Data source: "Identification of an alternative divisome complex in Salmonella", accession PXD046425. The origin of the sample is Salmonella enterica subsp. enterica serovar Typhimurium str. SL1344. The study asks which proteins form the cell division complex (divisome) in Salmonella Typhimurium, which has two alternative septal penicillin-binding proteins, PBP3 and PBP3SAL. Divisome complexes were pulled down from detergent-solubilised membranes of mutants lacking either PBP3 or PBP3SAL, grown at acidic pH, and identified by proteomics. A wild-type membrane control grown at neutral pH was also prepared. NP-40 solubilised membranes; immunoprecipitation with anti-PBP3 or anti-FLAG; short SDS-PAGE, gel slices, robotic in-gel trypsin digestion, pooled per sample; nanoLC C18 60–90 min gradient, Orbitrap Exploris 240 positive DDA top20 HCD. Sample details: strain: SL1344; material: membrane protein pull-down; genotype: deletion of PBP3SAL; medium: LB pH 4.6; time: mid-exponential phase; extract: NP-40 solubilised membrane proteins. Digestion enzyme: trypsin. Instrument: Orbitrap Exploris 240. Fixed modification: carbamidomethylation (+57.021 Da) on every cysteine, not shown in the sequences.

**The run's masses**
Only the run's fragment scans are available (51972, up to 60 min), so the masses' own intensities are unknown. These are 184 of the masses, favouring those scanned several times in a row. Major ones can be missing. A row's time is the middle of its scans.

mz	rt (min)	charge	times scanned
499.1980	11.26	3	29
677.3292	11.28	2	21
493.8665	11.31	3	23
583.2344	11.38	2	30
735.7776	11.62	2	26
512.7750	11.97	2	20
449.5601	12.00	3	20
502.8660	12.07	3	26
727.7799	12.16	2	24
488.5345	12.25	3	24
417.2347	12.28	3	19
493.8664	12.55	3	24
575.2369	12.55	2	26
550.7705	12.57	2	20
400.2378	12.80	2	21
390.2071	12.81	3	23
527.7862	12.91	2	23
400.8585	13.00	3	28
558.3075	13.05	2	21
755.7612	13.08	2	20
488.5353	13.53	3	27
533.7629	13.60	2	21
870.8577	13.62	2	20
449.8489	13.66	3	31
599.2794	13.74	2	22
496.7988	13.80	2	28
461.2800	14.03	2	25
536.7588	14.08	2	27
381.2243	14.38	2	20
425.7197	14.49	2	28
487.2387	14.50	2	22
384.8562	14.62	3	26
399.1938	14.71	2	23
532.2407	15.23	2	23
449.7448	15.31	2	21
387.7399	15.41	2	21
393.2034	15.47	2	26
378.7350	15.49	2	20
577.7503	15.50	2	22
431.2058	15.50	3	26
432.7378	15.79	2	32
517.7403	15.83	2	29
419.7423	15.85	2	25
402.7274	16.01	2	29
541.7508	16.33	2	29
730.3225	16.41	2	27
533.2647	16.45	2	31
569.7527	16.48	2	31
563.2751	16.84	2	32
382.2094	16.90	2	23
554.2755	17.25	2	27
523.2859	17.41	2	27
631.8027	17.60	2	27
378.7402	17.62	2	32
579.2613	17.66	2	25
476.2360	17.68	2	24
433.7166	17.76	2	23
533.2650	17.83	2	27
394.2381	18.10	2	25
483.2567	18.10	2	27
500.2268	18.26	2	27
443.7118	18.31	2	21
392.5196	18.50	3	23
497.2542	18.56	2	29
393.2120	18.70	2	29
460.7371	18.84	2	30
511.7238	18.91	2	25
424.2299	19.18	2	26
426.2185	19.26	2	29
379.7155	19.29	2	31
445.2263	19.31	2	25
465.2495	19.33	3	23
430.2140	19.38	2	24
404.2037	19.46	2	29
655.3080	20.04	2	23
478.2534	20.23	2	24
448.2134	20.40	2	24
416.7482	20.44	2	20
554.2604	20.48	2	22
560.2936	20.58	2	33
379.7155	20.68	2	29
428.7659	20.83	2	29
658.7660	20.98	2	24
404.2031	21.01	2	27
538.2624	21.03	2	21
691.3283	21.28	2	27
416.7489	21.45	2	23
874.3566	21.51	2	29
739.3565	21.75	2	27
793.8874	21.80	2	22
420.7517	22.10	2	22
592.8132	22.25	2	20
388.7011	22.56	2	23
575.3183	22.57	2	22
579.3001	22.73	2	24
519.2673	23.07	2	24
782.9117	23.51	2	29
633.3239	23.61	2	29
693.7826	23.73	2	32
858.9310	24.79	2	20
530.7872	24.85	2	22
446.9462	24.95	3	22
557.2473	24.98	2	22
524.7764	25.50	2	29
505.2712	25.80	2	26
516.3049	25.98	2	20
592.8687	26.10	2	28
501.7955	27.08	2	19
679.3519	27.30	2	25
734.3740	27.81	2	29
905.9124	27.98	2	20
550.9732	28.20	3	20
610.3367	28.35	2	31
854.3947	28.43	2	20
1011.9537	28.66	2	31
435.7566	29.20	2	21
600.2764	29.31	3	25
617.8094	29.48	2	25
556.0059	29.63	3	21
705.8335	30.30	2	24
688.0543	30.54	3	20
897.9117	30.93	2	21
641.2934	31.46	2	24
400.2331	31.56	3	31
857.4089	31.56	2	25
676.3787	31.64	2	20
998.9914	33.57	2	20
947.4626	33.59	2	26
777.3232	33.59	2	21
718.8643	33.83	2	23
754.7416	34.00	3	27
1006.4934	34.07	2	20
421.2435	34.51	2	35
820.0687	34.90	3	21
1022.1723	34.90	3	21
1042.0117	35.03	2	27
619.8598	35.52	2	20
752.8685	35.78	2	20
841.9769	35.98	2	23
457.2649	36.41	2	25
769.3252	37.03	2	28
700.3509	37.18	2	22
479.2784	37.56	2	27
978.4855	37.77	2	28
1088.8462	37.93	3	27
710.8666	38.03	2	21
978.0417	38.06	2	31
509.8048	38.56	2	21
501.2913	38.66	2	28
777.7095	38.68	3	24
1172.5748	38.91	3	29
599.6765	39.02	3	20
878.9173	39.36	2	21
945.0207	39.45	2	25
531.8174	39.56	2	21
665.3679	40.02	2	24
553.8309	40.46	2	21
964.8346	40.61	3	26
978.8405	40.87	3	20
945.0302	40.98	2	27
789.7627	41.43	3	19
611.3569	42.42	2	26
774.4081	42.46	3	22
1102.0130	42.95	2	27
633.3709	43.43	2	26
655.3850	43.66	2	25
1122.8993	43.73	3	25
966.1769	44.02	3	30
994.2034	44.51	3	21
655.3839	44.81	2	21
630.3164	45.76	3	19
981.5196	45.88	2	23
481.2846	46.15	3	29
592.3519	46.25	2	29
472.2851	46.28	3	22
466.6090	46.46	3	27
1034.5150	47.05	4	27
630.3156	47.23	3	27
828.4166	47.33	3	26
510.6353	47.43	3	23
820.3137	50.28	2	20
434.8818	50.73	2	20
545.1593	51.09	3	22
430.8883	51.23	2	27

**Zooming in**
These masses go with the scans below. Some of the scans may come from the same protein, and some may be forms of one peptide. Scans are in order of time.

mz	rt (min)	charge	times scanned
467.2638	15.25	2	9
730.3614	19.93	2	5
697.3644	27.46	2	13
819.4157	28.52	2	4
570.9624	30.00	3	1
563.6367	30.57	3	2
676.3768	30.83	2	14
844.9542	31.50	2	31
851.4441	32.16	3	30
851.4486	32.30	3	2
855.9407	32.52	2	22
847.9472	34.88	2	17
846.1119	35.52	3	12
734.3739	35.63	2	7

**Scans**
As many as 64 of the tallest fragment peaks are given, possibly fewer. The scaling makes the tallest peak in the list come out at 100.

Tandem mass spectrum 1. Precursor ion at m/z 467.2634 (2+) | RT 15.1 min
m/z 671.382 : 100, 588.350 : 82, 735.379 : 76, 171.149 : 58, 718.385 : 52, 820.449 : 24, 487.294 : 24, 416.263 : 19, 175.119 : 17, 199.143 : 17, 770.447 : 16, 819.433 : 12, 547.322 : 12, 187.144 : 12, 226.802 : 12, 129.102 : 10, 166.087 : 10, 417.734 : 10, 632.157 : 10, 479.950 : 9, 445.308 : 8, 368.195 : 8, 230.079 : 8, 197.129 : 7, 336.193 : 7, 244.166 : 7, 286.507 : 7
Fragment annotation: 175.12 -> y1 +R, 416.26 -> y3 +LQ, 487.29 -> y4 +A, 588.35 -> y5 +T, 735.38 -> y6 +M[Oxidation], 368.20 -> y6^2+, 417.73 -> y7^2+ +V, 199.14 -> b2 +VV, 671.38 -> y6-CH4SO, 336.19 -> y6-CH4SO^2+, 770.45 -> y7-CH4SO, 171.15 -> a2
Sequences that fit:
1. VVM[Oxidation]TALQR	0.99

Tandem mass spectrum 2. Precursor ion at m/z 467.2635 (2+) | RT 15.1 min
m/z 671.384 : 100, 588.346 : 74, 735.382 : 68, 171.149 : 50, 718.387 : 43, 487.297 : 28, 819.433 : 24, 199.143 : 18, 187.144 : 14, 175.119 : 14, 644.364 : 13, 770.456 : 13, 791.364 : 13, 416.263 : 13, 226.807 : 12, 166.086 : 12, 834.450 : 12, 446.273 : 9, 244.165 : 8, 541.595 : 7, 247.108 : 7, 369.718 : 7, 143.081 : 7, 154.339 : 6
Same precursor as scan 1 and at about the same time. The peaks in common include that scan's b2, y1, y3, y4, y5 and y6.
Fragment annotation: 175.12 -> y1 +R, 416.26 -> y3 +LQ, 487.30 -> y4 +A, 588.35 -> y5 +T, 735.38 -> y6 +M[Oxidation], 834.45 -> y7 +V, 199.14 -> b2 +VV, 671.38 -> y6-CH4SO, 770.46 -> y7-CH4SO, 171.15 -> a2
Sequences that fit:
1. VVM[Oxidation]TALQR	0.99

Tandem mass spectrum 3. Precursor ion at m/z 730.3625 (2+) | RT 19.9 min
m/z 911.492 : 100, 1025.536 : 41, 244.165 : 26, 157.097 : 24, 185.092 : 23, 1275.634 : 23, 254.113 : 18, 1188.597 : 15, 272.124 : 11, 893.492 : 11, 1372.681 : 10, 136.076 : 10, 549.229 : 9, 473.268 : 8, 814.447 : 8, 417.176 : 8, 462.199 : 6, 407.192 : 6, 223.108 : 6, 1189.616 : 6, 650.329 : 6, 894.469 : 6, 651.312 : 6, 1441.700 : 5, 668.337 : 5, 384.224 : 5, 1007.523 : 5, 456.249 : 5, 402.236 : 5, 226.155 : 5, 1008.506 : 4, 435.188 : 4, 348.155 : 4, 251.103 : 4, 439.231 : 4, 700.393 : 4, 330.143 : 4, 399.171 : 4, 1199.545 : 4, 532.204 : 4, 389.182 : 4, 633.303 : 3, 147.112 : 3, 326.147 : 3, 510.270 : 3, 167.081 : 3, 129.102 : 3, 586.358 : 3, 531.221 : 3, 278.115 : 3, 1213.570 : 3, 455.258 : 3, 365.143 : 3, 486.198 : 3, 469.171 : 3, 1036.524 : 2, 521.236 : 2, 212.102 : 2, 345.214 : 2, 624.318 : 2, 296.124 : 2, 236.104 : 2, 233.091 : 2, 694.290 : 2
Fragment annotation: 147.11 -> y1 +K, 244.17 -> y2 +P, 345.21 -> y3 +T, 402.24 -> y4 +G, 473.27 -> y5 +A, 586.36 -> y6 +L, 700.39 -> y7 +N, 814.45 -> y8 +N, 911.49 -> y9 +P, 456.25 -> y9^2+, 1025.54 -> y10 +N, 1188.60 -> y11 +Y, 1275.63 -> y12 +S, 1372.68 -> y13 +P, 185.09 -> b2 +SP, 272.12 -> b3 +S, 435.19 -> b4 +Y, 549.23 -> b5 +N, 129.10 -> y1-H2O, 226.16 -> y2-H2O, 384.22 -> y4-H2O, 455.26 -> y5-H2O, 893.49 -> y9-H2O, 894.47 -> y9-NH3, 1007.52 -> y10-H2O, 1008.51 -> y10-NH3, 167.08 -> b2-H2O, 254.11 -> b3-H2O, 417.18 -> b4-H2O, 531.22 -> b5-H2O, 532.20 -> b5-NH3, 1199.55 -> b12-NH3, 157.10 -> a2, 407.19 -> a4, 521.24 -> a5, 212.10 -> internal NP, 223.11 -> internal SY-CO, 233.09 -> internal SY-H2O, 251.10 -> internal SY, 278.12 -> internal YN, 326.15 -> internal NPN, 330.14 -> internal PSY-H2O, 348.16 -> internal PSY, 365.14 -> internal SYN, 439.23 -> internal PNNL, 462.20 -> internal PSYN, 510.27 -> internal PNNLA, 136.08 -> imm Y
Sequences that fit:
1. SPSYNPNNLAGTPK	0.99

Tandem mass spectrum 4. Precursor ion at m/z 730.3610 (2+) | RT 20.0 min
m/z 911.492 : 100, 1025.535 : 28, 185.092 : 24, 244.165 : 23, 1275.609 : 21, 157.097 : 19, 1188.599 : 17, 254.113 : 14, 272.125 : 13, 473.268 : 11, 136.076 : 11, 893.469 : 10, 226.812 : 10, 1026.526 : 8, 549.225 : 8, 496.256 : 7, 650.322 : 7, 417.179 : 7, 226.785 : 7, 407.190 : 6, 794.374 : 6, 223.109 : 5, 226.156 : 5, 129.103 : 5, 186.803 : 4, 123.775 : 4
Same precursor as scan 3 and at about the same time. Shared peaks include that scan's b2, b3, b5, y2, y5, y9, y10 and y11.
Fragment annotation: 244.17 -> y2 +PK, 473.27 -> y5 +AGT, 911.49 -> y9, 1025.54 -> y10 +N, 1188.60 -> y11 +Y, 185.09 -> b2 +SP, 272.13 -> b3 +S, 549.23 -> b5 +YN, 129.10 -> y1-H2O, 226.16 -> y2-H2O, 893.47 -> y9-H2O, 254.11 -> b3-H2O, 417.18 -> b4-H2O, 157.10 -> a2, 136.08 -> imm Y
Sequences that fit:
1. SPSYNPNNLAGTPK	0.90

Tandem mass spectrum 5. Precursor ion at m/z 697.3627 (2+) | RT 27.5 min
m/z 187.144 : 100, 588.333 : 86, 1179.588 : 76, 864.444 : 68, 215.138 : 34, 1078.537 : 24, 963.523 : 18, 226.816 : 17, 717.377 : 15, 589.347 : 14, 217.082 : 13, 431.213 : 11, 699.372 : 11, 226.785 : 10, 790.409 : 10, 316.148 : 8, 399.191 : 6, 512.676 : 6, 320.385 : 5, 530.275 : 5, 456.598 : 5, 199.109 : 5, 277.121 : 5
Fragment annotation: 588.33 -> y6, 717.38 -> y7 +E, 864.44 -> y8 +F, 1078.54 -> y10 +DV, 1179.59 -> y11 +T, 215.14 -> b2 +TI, 431.21 -> b4 +TD, 699.37 -> y7-H2O, 187.14 -> a2, 217.08 -> internal TD, 316.15 -> internal TDV
Sequences that fit:
1. TITDVFEPGSTVK	0.99

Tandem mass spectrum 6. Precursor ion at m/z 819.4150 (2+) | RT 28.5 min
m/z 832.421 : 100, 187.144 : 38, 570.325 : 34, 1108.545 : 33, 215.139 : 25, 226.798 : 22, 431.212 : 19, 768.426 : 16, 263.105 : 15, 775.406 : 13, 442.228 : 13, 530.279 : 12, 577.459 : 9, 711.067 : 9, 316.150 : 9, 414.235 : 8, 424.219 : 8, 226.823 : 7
Relative to scan 5, the neutral mass is about 244.10 Da heavier. Recurring here: scan 5's b2 and b4. Shifted by that mass: scan 5's y6 to 832.42 (y8 here), y8 to 1108.55 (y10 here).
Fragment annotation: 263.11 -> y2 +PM[Oxidation], 832.42 -> y8, 1108.55 -> y10 +FE, 215.14 -> b2 +TI, 431.21 -> b4 +TD, 530.28 -> b5 +V, 768.43 -> y8-CH4SO, 187.14 -> a2, 316.15 -> internal TDV, 442.23 -> internal PGSTV, 570.33 -> internal PGSTVK
Sequences that fit:
1. TITDVFEPGSTVKPM[Oxidation]	0.65
2. TITDVFEPGSTVKP[Oxidation]M	0.10
Same sequence; the site is what is uncertain.

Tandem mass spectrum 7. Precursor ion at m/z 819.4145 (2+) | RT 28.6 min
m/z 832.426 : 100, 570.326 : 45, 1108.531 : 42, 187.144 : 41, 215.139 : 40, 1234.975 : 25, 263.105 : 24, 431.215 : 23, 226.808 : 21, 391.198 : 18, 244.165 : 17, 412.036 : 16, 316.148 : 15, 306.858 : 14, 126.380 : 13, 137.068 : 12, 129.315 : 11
Compared with scan 5, the neutral mass is about 244.10 Da heavier. Shared peaks include scan 5's b2 and b4. Shifted by that mass: that scan's y6 to 832.43 (y8 here), y8 to 1108.53 (y10 here).
Fragment annotation: 263.11 -> y2 +PM[Oxidation], 391.20 -> y3 +K, 832.43 -> y8, 1108.53 -> y10 +FE, 215.14 -> b2 +TI, 431.22 -> b4 +TD, 187.14 -> a2, 316.15 -> internal TDV, 570.33 -> internal PGSTVK
Sequences that fit:
1. TITDVFEPGSTVKPM[Oxidation]	0.65
2. TITDVFEPGSTVKP[Oxidation]M	0.20
Same sequence; the site is what is uncertain.

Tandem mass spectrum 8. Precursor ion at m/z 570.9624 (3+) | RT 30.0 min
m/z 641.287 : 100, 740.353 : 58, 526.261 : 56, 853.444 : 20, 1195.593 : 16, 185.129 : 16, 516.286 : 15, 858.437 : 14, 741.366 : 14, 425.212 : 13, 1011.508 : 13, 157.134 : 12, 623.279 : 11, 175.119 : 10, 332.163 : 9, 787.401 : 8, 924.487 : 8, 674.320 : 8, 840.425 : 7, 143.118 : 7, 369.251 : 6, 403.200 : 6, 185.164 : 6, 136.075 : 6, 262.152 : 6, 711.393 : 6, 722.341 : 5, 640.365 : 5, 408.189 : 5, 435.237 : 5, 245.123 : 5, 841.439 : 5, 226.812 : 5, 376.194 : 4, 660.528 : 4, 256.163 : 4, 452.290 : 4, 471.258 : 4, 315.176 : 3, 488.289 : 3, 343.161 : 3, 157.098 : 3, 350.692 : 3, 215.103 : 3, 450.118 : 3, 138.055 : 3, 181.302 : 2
Fragment annotation: 175.12 -> y1 +R, 262.15 -> y2 +S, 425.21 -> y3 +Y, 526.26 -> y4 +T, 641.29 -> y5 +D, 740.35 -> y6 +V, 853.44 -> y7 +L, 924.49 -> y8 +A, 1011.51 -> y9 +S, 1195.59 -> y11 +PS, 185.13 -> b2 +LA, 369.25 -> b4 +LA, 516.29 -> b5 +M[Oxidation], 787.40 -> b8 +PSS, 858.44 -> b9 +A, 245.12 -> y2-NH3, 408.19 -> y3-NH3, 623.28 -> y5-H2O, 722.34 -> y6-H2O, 840.43 -> b9-H2O, 157.13 -> a2, 488.29 -> a5, 215.10 -> internal VD, 256.16 -> internal ALA, 332.16 -> internal LAM[Oxidation], 343.16 -> internal PSSA, 403.20 -> internal ALAM[Oxidation], 136.08 -> imm Y
Sequences that fit:
1. LALAM[Oxidation]PSSALVDTYSR	0.99

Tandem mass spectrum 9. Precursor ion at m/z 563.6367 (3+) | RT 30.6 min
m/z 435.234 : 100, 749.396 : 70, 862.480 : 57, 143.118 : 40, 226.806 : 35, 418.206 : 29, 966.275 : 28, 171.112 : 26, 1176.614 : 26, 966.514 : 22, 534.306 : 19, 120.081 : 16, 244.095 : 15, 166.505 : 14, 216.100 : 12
Fragment annotation: 435.23 -> y3 +PYR, 534.31 -> y4 +V, 749.40 -> y6 +NT, 862.48 -> y7 +L, 171.11 -> b2 +GI, 418.21 -> y3-NH3, 143.12 -> a2, 216.10 -> internal NT, 244.10 -> internal NE
Sequences that fit:
1. GIVNENTVLNTVPYR	0.90

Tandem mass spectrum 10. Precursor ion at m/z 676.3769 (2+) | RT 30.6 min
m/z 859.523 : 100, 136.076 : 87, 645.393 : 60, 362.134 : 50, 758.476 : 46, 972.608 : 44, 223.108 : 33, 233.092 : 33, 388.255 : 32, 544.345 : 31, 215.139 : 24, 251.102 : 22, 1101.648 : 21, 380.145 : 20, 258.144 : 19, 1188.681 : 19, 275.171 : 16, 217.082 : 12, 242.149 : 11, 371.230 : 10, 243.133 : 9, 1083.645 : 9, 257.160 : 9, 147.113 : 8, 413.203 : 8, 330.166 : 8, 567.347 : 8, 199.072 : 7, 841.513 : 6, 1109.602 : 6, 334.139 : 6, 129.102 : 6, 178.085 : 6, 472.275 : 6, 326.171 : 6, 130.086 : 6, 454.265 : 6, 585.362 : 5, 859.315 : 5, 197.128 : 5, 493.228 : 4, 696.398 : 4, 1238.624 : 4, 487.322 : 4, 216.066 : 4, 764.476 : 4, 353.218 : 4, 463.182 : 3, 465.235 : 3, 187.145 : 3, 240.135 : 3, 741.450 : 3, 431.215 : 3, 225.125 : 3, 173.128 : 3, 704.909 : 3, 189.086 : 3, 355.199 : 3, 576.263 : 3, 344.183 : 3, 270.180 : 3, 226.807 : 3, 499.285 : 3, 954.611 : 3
Fragment annotation: 147.11 -> y1 +K, 275.17 -> y2 +Q, 388.26 -> y3 +L, 487.32 -> y4 +V, 544.35 -> y5 +G, 645.39 -> y6 +T, 758.48 -> y7 +L, 859.52 -> y8 +T, 972.61 -> y9 +L, 1101.65 -> y10 +E, 1188.68 -> y11 +S, 251.10 -> b2 +YS, 380.15 -> b3 +E, 493.23 -> b4 +L, 129.10 -> y1-H2O, 130.09 -> y1-NH3, 257.16 -> y2-H2O, 258.14 -> y2-NH3, 371.23 -> y3-NH3, 741.45 -> y7-NH3, 841.51 -> y8-H2O, 1083.65 -> y10-H2O, 233.09 -> b2-H2O, 362.13 -> b3-H2O, 576.26 -> b5-H2O, 223.11 -> a2, 465.24 -> a4, 187.15 -> internal LT-CO, 189.09 -> internal SE-CO, 197.13 -> internal LT-H2O, 199.07 -> internal SE-H2O, 215.14 -> internal LT, 217.08 -> internal SE, 225.13 -> internal EL-H2O, 242.15 -> internal LQ, 243.13 -> internal EL, 270.18 -> internal GVL, 326.17 -> internal ELT-H2O, 330.17 -> internal SEL, 344.18 -> internal ELT, 431.22 -> internal SELT, 136.08 -> imm Y
Sequences that fit:
1. YSELTLTGVLQK	0.99

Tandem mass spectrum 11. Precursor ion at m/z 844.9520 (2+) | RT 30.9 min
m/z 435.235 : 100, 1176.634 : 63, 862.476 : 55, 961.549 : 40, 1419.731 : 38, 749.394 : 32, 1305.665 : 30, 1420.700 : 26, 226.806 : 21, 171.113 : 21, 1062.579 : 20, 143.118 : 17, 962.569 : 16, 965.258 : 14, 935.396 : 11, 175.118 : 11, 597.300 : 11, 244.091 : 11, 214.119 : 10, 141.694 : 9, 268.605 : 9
The same neutral mass as scan 9, at another charge and at about the same time. The peaks in common include scan 9's b2, y3, y6 and y7.
Fragment annotation: 175.12 -> y1 +R, 435.24 -> y3 +PY, 749.39 -> y6 +NTV, 862.48 -> y7 +L, 961.55 -> y8 +V, 1062.58 -> y9 +T, 1176.63 -> y10 +N, 1305.67 -> y11 +E, 1419.73 -> y12 +N, 171.11 -> b2 +GI, 143.12 -> a2, 214.12 -> internal VN, 244.09 -> internal NE
Sequences that fit:
1. GIVNENTVLNTVPYR	0.99

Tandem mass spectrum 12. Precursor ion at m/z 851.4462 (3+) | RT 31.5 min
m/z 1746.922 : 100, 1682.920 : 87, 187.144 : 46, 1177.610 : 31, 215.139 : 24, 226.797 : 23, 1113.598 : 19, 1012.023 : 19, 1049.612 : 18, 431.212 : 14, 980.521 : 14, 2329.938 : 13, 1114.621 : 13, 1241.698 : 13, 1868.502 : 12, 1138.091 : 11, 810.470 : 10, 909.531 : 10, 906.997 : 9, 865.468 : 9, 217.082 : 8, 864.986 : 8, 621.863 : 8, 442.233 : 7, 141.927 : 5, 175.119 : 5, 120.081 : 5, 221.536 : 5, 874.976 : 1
Fragment annotation: 175.12 -> y1 +R, 1177.61 -> y10, 1746.92 -> y16, 1012.02 -> y18^2+ +FE, 215.14 -> b2 +TI, 431.21 -> b4 +TD, 1241.70 -> y11-CH4SO, 1682.92 -> y16-CH4SO, 187.14 -> a2, 217.08 -> internal TD, 442.23 -> internal PGSTV, 120.08 -> imm F
Sequences that fit:
1. TITDVFEPGSTVKPM[Oxidation]VVM[Oxidation]TALQR	0.35

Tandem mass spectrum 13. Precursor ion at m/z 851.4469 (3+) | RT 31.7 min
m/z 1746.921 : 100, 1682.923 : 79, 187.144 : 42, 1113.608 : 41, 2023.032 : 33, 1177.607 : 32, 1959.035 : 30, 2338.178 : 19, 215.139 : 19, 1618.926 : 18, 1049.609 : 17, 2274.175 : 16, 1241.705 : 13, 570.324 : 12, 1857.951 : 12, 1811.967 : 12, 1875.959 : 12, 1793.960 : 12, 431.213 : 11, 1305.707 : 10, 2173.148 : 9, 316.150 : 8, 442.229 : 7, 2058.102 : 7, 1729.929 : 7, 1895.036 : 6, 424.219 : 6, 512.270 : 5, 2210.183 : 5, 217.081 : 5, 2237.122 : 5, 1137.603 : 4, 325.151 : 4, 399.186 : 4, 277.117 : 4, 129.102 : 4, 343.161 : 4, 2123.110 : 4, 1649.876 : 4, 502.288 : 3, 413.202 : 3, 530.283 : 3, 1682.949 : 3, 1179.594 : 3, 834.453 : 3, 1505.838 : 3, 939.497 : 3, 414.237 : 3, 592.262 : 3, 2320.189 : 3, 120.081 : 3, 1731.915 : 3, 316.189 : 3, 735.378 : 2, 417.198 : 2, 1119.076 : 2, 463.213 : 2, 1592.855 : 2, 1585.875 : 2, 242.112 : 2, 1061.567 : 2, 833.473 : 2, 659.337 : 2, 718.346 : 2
Compared with scan 5, the neutral mass is about 1158.61 Da heavier. The peaks in common include that scan's b2 and b4. Shifted by that mass: that scan's y6 to 1746.92 (y16 here), y7 to 1875.96 (y17 here), y8 to 2023.03 (y18 here), y10 to 2237.12 (y20 here), y11 to 2338.18 (y21 here).
Fragment annotation: 735.38 -> y6, 834.45 -> y7 +V, 1177.61 -> y10 +PM[Oxidation]V, 1305.71 -> y11 +K, 1505.84 -> y13 +TV, 1592.86 -> y14 +S, 1649.88 -> y15 +G, 1746.92 -> y16 +P, 1875.96 -> y17 +E, 2023.03 -> y18 +F, 1061.57 -> y19^2+ +V, 2237.12 -> y20 +D, 1119.08 -> y20^2+, 2338.18 -> y21 +T, 215.14 -> b2 +TI, 316.19 -> b3 +T, 431.21 -> b4 +D, 530.28 -> b5 +V, 718.35 -> y6-NH3, 1113.61 -> y10-CH4SO, 1241.71 -> y11-CH4SO, 1585.88 -> y15-CH4SO, 1682.92 -> y16-CH4SO, 1729.93 -> y16-NH3, 1811.97 -> y17-CH4SO, 1857.95 -> y17-H2O, 1959.04 -> y18-CH4SO, 2058.10 -> y19-CH4SO, 2173.15 -> y20-CH4SO, 2274.18 -> y21-CH4SO, 2320.19 -> y21-H2O, 413.20 -> b4-H2O, 512.27 -> b5-H2O, 659.34 -> b6-H2O, 187.14 -> a2, 502.29 -> a5, 217.08 -> internal TD, 242.11 -> internal PGS, 277.12 -> internal FE, 316.15 -> internal TDV, 343.16 -> internal PGST, 414.24 -> internal TALQ, 442.23 -> internal PGSTV, 570.32 -> internal PGSTVK, 120.08 -> imm F
Sequences that fit:
1. TITDVFEPGSTVKPM[Oxidation]VVM[Oxidation]TALQR	0.99

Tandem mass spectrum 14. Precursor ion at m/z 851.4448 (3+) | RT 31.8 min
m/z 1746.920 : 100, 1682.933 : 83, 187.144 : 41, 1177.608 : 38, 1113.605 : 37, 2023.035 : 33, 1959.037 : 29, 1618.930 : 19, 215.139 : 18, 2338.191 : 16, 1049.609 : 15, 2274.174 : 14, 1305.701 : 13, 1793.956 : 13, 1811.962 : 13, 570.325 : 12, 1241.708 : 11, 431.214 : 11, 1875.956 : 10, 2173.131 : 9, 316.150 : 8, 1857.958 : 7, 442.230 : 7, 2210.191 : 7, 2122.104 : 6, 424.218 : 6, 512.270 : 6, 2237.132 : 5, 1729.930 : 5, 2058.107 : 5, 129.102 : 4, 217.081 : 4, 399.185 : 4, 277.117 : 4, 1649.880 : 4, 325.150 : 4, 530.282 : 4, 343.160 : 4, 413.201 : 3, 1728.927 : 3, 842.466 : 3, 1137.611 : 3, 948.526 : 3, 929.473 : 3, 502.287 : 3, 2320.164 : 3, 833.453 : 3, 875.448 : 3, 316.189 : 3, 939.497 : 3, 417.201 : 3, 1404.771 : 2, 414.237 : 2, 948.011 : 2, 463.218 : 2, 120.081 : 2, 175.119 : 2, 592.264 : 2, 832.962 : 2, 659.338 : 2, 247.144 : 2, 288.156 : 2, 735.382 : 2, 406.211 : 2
The same precursor as scan 13 and at about the same time. The peaks in common include scan 13's y10, y11, y15, y16, y17, y18, y20 and y21.
Fragment annotation: 175.12 -> y1 +R, 735.38 -> y6, 1177.61 -> y10, 1305.70 -> y11 +K, 1404.77 -> y12 +V, 1649.88 -> y15 +GST, 1746.92 -> y16 +P, 1875.96 -> y17 +E, 2023.04 -> y18 +F, 2122.10 -> y19 +V, 2237.13 -> y20 +D, 2338.19 -> y21 +T, 215.14 -> b2 +TI, 316.19 -> b3 +T, 431.21 -> b4 +D, 530.28 -> b5 +V, 1113.61 -> y10-CH4SO, 1241.71 -> y11-CH4SO, 1682.93 -> y16-CH4SO, 1728.93 -> y16-H2O, 1811.96 -> y17-CH4SO, 1857.96 -> y17-H2O, 929.47 -> y17-H2O^2+, 1959.04 -> y18-CH4SO, 2058.11 -> y19-CH4SO, 2173.13 -> y20-CH4SO, 2274.17 -> y21-CH4SO, 2320.16 -> y21-H2O, 413.20 -> b4-H2O, 512.27 -> b5-H2O, 659.34 -> b6-H2O, 187.14 -> a2, 502.29 -> a5, 217.08 -> internal TD, 247.14 -> internal VF, 277.12 -> internal FE, 288.16 -> internal STV, 316.15 -> internal TDV, 343.16 -> internal PGST, 414.24 -> internal TALQ, 442.23 -> internal PGSTV, 463.22 -> internal TDVF, 570.33 -> internal PGSTVK, 120.08 -> imm F, 1729.93 -> y16-H2O isotope
Sequences that fit:
1. TITDVFEPGSTVKPM[Oxidation]VVM[Oxidation]TALQR	0.99

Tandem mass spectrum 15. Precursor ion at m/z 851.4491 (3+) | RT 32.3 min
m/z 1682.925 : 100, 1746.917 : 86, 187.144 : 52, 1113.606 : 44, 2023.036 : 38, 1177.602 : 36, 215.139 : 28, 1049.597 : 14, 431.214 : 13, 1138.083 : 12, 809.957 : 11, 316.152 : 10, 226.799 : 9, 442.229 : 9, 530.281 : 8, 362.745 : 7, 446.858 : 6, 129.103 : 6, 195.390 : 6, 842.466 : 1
Fragment annotation: 1177.60 -> y10, 1746.92 -> y16, 2023.04 -> y18 +FE, 215.14 -> b2 +TI, 431.21 -> b4 +TD, 530.28 -> b5 +V, 1113.61 -> y10-CH4SO, 1682.93 -> y16-CH4SO, 187.14 -> a2, 316.15 -> internal TDV, 442.23 -> internal PGSTV
Sequences that fit:
1. TITDVFEPGSTVKPM[Oxidation]VVM[Oxidation]TALQR	0.35

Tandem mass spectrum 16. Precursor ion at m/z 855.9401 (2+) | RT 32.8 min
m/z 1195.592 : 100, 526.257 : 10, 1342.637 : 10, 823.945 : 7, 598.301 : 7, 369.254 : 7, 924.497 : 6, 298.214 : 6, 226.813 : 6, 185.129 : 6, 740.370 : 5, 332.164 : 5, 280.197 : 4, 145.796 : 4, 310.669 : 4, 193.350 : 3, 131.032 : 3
Same neutral mass as scan 8, in a different charge state, but 3 min later. Shared peaks include scan 8's b2, b4, y4, y6, y8 and y11.
Fragment annotation: 526.26 -> y4, 740.37 -> y6 +VD, 924.50 -> y8 +AL, 1195.59 -> y11 +PSS, 598.30 -> y11^2+, 1342.64 -> y12 +M[Oxidation], 185.13 -> b2 +LA, 298.21 -> b3 +L, 369.25 -> b4 +A, 280.20 -> b3-H2O, 823.95 -> precursor-CH4SO^2+, 332.16 -> internal LAM[Oxidation]
Sequences that fit:
1. LALAM[Oxidation]PSSALVDTYSR	0.90

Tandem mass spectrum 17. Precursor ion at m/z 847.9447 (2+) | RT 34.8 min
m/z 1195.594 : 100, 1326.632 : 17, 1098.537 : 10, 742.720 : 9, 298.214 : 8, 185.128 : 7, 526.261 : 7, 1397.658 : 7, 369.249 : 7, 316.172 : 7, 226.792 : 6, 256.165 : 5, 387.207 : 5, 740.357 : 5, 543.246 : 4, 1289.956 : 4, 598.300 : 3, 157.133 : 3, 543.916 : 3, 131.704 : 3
Relative to scan 8, this peptide measures about 15.99 Da lighter. Shared peaks include scan 8's b2, b4, y4, y6 and y11.
Fragment annotation: 526.26 -> y4, 740.36 -> y6 +VD, 1098.54 -> y10, 1195.59 -> y11 +P, 598.30 -> y11^2+, 1326.63 -> y12 +M, 185.13 -> b2 +LA, 298.21 -> b3 +L, 369.25 -> b4 +A, 157.13 -> a2, 256.17 -> internal ALA, 387.21 -> internal ALAM
Sequences that fit:
1. LALAMPSSALVDTYSR	0.90

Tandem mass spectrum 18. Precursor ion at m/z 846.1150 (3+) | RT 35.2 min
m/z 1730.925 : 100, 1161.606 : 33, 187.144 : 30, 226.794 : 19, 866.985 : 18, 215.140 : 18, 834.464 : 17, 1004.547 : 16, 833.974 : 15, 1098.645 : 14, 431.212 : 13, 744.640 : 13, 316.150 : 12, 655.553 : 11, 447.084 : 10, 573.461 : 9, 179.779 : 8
Fragment annotation: 1161.61 -> y10, 1730.93 -> y16, 215.14 -> b2 +TI, 431.21 -> b4 +TD, 187.14 -> a2, 316.15 -> internal TDV
Sequences that fit:
1. TITDVFEPGSTVKPMVVM[Oxidation]TALQR	0.35
2. TITDVFEPGSTVKPM[Oxidation]VVMTALQR	0.25
Same sequence; the site is what is uncertain.

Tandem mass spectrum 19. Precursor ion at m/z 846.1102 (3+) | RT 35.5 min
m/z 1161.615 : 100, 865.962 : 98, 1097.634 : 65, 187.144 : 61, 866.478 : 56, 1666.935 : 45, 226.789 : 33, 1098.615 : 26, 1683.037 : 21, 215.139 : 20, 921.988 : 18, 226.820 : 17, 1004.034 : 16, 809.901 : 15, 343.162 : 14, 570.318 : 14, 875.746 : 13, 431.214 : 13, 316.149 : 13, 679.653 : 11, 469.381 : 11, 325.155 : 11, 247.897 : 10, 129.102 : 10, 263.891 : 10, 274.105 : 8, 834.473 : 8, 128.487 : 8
Fragment annotation: 1161.62 -> y10, 865.96 -> y16^2+, 1004.03 -> y18^2+ +FE, 215.14 -> b2 +TI, 431.21 -> b4 +TD, 1666.94 -> y16-CH4SO, 921.99 -> y17-NH3^2+, 187.14 -> a2, 316.15 -> internal TDV, 343.16 -> internal PGST
Sequences that fit:
1. TITDVFEPGSTVKPMVVM[Oxidation]TALQR	0.45
2. TITDVFEPGSTVKPM[Oxidation]VVMTALQR	0.15
Same sequence; the site is what is uncertain.

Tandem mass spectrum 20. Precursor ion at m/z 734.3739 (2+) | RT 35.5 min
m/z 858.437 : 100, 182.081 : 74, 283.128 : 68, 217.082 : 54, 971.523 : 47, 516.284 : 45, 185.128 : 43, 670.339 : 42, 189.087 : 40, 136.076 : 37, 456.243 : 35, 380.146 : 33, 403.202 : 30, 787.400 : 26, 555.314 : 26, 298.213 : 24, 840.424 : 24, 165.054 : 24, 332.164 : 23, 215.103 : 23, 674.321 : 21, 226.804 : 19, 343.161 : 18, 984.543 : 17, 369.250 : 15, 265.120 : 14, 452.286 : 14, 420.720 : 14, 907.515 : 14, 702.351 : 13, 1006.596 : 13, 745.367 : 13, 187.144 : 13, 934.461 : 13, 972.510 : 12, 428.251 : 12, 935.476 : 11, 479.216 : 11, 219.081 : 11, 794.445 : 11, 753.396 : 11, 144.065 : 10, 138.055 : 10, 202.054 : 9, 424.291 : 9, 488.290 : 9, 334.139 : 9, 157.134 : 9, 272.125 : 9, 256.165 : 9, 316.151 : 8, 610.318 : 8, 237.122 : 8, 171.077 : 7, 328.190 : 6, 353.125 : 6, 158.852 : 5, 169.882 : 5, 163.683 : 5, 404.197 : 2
Compared with scan 8, the neutral mass is about 243.13 Da lighter. Shared peaks include that scan's b2, b4, b5, b8 and b9. Moved by the same mass: scan 8's y3 to 182.08 (y1 here), y4 to 283.13 (y2 here).
Fragment annotation: 182.08 -> y1 +Y, 283.13 -> y2 +T, 185.13 -> b2 +LA, 298.21 -> b3 +L, 369.25 -> b4 +A, 516.28 -> b5 +M[Oxidation], 787.40 -> b8 +PSS, 858.44 -> b9 +A, 971.52 -> b10 +L, 265.12 -> y2-H2O, 380.15 -> y3-H2O, 479.22 -> y4-H2O, 934.46 -> y9-H2O, 452.29 -> b5-CH4SO, 840.42 -> b9-H2O, 1006.60 -> b11-CH4SO, 157.13 -> a2, 488.29 -> a5, 189.09 -> internal DT-CO, 215.10 -> internal VD, 217.08 -> internal DT, 219.08 -> internal AM[Oxidation], 256.17 -> internal ALA, 272.13 -> internal PSS, 316.15 -> internal VDT, 332.16 -> internal LAM[Oxidation], 343.16 -> internal PSSA, 403.20 -> internal ALAM[Oxidation], 456.24 -> internal PSSAL, 555.31 -> internal PSSALV, 136.08 -> imm Y
Sequences that fit:
1. LALAM[Oxidation]PSSALVDTY	0.99

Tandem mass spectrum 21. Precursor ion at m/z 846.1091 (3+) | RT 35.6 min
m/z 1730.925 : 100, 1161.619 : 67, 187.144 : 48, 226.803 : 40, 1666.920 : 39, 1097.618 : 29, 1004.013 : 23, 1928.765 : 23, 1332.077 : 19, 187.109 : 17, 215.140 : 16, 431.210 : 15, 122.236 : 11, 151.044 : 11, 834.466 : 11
Relative to scan 14, the neutral mass is about 16.01 Da lighter. The peaks in common include scan 14's b2 and b4. Moved by the same mass: that scan's y10 to 1161.62, y16 to 1730.93.
Fragment annotation: 834.47 -> y7, 1161.62 -> y10 +PMV, 1730.93 -> y16, 1004.01 -> y18^2+ +FE, 215.14 -> b2 +TI, 431.21 -> b4 +TD, 1097.62 -> y10-CH4SO, 187.14 -> a2
Sequences that fit:
1. TITDVFEPGSTVKPMVVM[Oxidation]TALQR	0.80
2. TITDVFEPGSTVKPM[Oxidation]VVMTALQR	0.10
Same sequence; the site is what is uncertain.

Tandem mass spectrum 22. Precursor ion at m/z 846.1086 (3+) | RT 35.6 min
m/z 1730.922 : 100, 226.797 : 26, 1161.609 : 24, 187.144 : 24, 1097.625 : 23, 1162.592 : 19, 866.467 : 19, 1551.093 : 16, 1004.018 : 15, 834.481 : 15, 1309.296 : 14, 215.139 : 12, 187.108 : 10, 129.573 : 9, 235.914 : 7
Fragment annotation: 1161.61 -> y10, 1730.92 -> y16, 1004.02 -> y18^2+ +FE, 215.14 -> b2 +TI, 187.14 -> a2
Sequences that fit:
1. TITDVFEPGSTVKPMVVM[Oxidation]TALQR	0.35
2. TITDVFEPGSTVKPM[Oxidation]VVMTALQR	0.25
Same sequence; the site is what is uncertain.

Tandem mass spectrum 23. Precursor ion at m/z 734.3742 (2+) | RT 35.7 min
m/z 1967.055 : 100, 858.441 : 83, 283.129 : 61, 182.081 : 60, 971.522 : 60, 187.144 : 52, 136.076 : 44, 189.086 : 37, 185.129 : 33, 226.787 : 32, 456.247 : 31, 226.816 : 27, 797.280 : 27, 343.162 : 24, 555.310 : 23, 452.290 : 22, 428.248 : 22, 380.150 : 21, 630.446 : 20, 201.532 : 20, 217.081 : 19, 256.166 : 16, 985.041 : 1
Same precursor as scan 20 and at about the same time. The peaks in common include scan 20's b2, b9, b10, y1 and y2.
Fragment annotation: 182.08 -> y1 +Y, 283.13 -> y2 +T, 185.13 -> b2 +LA, 858.44 -> b9, 971.52 -> b10 +L, 380.15 -> y3-H2O, 452.29 -> b5-CH4SO, 189.09 -> internal DT-CO, 217.08 -> internal DT, 256.17 -> internal ALA, 343.16 -> internal PSSA, 456.25 -> internal PSSAL, 136.08 -> imm Y
Sequences that fit:
1. LALAM[Oxidation]PSSALVDTY	0.80
2. LALAMP[Oxidation]SSALVDTY	0.10
Same sequence; the site is what is uncertain.

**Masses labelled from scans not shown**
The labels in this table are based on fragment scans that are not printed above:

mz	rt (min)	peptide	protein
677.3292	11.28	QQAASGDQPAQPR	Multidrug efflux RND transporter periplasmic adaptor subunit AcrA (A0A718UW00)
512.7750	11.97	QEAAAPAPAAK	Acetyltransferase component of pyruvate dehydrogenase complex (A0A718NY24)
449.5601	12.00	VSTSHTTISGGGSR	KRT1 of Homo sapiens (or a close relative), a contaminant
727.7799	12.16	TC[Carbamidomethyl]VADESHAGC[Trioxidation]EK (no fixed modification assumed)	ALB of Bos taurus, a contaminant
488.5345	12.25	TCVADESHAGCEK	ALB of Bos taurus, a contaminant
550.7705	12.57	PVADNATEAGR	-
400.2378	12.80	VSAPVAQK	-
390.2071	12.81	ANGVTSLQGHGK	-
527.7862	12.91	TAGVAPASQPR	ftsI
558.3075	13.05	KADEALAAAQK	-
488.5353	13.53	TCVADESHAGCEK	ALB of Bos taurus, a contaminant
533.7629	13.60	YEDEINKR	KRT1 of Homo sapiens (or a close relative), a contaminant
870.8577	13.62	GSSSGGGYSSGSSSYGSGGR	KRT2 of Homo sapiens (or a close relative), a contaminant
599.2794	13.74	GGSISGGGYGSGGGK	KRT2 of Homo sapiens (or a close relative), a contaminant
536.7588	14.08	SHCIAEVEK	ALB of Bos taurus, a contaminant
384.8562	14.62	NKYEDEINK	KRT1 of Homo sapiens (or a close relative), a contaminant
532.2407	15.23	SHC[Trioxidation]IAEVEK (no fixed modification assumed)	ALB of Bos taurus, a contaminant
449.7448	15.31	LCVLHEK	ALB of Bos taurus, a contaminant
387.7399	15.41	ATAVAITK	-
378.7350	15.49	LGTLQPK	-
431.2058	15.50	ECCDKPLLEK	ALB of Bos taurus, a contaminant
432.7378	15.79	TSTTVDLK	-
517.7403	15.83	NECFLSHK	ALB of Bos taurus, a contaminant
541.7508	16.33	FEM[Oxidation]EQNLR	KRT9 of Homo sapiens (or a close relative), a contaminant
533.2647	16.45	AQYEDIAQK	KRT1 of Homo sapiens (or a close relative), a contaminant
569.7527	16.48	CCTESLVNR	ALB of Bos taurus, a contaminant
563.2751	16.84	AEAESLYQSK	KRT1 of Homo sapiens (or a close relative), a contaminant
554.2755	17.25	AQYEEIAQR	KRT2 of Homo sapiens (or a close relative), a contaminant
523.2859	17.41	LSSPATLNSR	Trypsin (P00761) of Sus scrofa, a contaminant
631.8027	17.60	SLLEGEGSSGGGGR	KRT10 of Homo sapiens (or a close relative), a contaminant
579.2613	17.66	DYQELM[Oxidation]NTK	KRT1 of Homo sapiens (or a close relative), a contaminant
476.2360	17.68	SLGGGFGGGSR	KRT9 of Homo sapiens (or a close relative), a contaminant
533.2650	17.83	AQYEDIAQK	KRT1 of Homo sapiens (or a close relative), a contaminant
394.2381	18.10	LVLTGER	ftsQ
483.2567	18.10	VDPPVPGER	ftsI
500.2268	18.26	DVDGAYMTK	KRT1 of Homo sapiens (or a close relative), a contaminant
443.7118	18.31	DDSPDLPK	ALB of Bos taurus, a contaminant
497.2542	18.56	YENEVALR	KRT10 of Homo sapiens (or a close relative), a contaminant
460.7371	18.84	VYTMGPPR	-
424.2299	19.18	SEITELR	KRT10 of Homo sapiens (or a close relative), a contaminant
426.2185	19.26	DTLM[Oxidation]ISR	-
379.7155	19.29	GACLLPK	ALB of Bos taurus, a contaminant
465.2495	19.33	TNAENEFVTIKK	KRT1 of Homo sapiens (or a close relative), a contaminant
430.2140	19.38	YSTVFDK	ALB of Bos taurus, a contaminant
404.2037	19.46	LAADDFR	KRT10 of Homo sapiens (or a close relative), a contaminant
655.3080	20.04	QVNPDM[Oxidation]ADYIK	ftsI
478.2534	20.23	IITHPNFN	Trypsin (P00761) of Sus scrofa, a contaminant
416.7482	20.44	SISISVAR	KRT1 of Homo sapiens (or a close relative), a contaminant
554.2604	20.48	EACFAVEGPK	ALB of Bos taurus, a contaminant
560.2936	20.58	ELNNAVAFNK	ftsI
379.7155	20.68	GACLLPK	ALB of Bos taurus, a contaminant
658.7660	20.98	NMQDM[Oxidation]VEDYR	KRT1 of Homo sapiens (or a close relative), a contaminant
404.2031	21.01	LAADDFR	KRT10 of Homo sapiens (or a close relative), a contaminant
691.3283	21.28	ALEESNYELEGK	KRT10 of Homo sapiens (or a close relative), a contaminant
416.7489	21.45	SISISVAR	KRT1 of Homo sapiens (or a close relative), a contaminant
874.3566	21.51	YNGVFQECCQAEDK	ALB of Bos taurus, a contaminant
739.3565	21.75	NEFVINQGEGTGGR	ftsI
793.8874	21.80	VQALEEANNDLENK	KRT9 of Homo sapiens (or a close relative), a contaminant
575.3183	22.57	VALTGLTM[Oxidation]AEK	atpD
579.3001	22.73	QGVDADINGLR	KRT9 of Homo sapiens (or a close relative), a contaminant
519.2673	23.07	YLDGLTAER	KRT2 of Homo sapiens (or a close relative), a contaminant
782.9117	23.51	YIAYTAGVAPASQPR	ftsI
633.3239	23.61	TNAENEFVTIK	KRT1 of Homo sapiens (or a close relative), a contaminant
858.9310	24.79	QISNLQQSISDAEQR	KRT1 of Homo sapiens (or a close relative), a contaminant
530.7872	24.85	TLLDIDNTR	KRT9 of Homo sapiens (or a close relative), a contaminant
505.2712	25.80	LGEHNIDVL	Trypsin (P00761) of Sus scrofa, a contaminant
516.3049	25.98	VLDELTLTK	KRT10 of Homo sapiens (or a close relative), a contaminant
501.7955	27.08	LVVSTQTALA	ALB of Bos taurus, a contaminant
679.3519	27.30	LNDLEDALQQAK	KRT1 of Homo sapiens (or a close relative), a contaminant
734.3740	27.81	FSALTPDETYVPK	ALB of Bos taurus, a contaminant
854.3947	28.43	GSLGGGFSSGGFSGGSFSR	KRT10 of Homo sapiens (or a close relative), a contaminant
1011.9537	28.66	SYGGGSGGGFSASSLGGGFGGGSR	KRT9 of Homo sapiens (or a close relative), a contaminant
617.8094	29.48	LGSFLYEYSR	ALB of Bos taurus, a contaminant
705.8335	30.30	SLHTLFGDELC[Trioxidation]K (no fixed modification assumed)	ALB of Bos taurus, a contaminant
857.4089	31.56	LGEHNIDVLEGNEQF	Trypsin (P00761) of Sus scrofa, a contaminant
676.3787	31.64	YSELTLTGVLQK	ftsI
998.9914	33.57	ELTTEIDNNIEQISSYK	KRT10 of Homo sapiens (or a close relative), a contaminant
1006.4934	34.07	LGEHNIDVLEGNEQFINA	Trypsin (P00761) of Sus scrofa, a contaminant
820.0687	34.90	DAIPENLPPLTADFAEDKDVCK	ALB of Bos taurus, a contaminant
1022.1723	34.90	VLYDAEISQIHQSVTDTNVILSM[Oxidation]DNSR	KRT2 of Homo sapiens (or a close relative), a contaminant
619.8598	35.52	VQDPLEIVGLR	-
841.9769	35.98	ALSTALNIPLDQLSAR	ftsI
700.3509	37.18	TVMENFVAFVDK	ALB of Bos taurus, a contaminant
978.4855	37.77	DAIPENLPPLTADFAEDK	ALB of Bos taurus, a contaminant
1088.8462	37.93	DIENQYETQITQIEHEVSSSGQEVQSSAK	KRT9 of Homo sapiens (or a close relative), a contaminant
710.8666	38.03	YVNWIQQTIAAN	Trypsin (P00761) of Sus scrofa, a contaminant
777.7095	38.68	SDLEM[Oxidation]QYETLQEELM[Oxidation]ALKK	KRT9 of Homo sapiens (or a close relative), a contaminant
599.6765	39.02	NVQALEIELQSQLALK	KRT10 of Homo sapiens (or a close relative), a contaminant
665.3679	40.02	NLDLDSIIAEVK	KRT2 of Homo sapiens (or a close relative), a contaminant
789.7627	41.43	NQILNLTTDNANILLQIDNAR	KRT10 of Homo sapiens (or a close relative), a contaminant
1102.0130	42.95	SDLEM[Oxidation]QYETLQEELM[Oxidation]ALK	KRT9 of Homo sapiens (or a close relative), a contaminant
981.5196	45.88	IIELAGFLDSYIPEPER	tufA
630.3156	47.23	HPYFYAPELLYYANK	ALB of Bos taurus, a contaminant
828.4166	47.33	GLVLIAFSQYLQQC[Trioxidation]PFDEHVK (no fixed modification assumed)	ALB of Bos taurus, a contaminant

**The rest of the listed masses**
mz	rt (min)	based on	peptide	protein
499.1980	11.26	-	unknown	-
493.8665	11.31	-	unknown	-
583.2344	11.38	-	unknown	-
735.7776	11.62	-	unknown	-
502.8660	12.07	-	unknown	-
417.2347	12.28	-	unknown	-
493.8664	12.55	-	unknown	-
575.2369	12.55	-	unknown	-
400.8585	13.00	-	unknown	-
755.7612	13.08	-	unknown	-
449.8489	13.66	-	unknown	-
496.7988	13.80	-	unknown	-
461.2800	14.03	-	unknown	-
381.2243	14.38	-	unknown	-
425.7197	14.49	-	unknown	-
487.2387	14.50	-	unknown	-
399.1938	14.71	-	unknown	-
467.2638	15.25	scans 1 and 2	VVM[Oxidation]TALQR	ftsI
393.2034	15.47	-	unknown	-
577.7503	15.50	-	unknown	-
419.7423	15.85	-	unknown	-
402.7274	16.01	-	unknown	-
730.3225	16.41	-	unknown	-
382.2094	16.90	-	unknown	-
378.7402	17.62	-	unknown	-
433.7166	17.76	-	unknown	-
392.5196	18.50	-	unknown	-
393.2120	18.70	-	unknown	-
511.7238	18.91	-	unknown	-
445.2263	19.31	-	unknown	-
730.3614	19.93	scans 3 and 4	SPSYNPNNLAGTPK	ftsI
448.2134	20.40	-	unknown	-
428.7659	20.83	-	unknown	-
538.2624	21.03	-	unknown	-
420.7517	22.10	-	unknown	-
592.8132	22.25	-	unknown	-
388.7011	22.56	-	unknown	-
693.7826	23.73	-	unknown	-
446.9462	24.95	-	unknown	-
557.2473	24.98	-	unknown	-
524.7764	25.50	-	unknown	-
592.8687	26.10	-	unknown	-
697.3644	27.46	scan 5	TITDVFEPGSTVK	ftsI
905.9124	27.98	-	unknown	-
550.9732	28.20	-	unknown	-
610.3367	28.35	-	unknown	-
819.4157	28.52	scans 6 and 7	TITDVFEPGSTVKPM[Oxidation] (site uncertain)	ftsI
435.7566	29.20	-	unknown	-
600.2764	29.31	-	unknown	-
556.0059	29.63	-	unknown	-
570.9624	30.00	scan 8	LALAM[Oxidation]PSSALVDTYSR	ftsI
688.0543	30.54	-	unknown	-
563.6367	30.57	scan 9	GIVNENTVLNTVPYR	ftsI
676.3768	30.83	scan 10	YSELTLTGVLQK	ftsI
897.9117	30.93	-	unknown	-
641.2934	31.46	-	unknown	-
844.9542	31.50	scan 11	GIVNENTVLNTVPYR	ftsI
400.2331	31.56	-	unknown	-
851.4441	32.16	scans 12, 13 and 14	TITDVFEPGSTVKPM[Oxidation]VVM[Oxidation]TALQR	ftsI
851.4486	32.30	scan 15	TITDVFEPGSTVKPM[Oxidation]VVM[Oxidation]TALQR (only a guess)	ftsI, if the peptide is right
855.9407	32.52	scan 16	LALAM[Oxidation]PSSALVDTYSR	ftsI
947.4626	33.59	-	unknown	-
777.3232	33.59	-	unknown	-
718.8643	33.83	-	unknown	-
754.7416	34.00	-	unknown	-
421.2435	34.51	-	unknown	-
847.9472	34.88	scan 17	LALAMPSSALVDTYSR	ftsI
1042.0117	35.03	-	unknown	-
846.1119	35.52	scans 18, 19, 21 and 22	TITDVFEPGSTVKPMVVM[Oxidation]TALQR (site uncertain)	ftsI
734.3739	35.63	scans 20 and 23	LALAM[Oxidation]PSSALVDTY	ftsI
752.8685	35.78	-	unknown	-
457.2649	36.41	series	probably an ethoxylated polymer, one of a series with steps of C2H4O	-
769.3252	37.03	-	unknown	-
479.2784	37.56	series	probably an ethoxylated polymer, one of a series with steps of C2H4O	-
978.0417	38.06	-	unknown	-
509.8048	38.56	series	probably an ethoxylated polymer, one of a series with steps of C2H4O	-
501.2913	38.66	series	probably an ethoxylated polymer, one of a series with steps of C2H4O	-
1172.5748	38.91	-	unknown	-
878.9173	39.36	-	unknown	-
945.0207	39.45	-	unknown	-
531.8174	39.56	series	probably an ethoxylated polymer, one of a series with steps of C2H4O	-
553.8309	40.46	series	probably an ethoxylated polymer, one of a series with steps of C2H4O	-
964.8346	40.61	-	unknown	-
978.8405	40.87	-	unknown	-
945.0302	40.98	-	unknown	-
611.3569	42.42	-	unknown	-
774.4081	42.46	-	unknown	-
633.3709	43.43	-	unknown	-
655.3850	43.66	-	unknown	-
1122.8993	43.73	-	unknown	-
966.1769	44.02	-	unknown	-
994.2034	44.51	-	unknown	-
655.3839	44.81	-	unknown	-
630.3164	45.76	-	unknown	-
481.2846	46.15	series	probably an ethoxylated polymer, one of a series with steps of C2H4O	-
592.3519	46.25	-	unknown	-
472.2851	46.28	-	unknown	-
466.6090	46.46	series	probably an ethoxylated polymer, one of a series with steps of C2H4O	-
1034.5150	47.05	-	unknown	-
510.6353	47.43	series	probably an ethoxylated polymer, one of a series with steps of C2H4O	-
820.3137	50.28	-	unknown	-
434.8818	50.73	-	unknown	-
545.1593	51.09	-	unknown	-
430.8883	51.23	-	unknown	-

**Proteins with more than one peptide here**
- Scans 1, 2, 3, 4, 5, 7, 8, 9, 10, 11, 13, 14, 16, 17, 20, 21 and 23: 9 peptides of Peptidoglycan D,D-transpeptidase FtsI (ftsI, Q7CR83). These scans cover residues 278-291, 298-335, 347-358 and 367-382 of its 588 residues. Scans 6, 12, 15, 18, 19 and 22 may belong here too.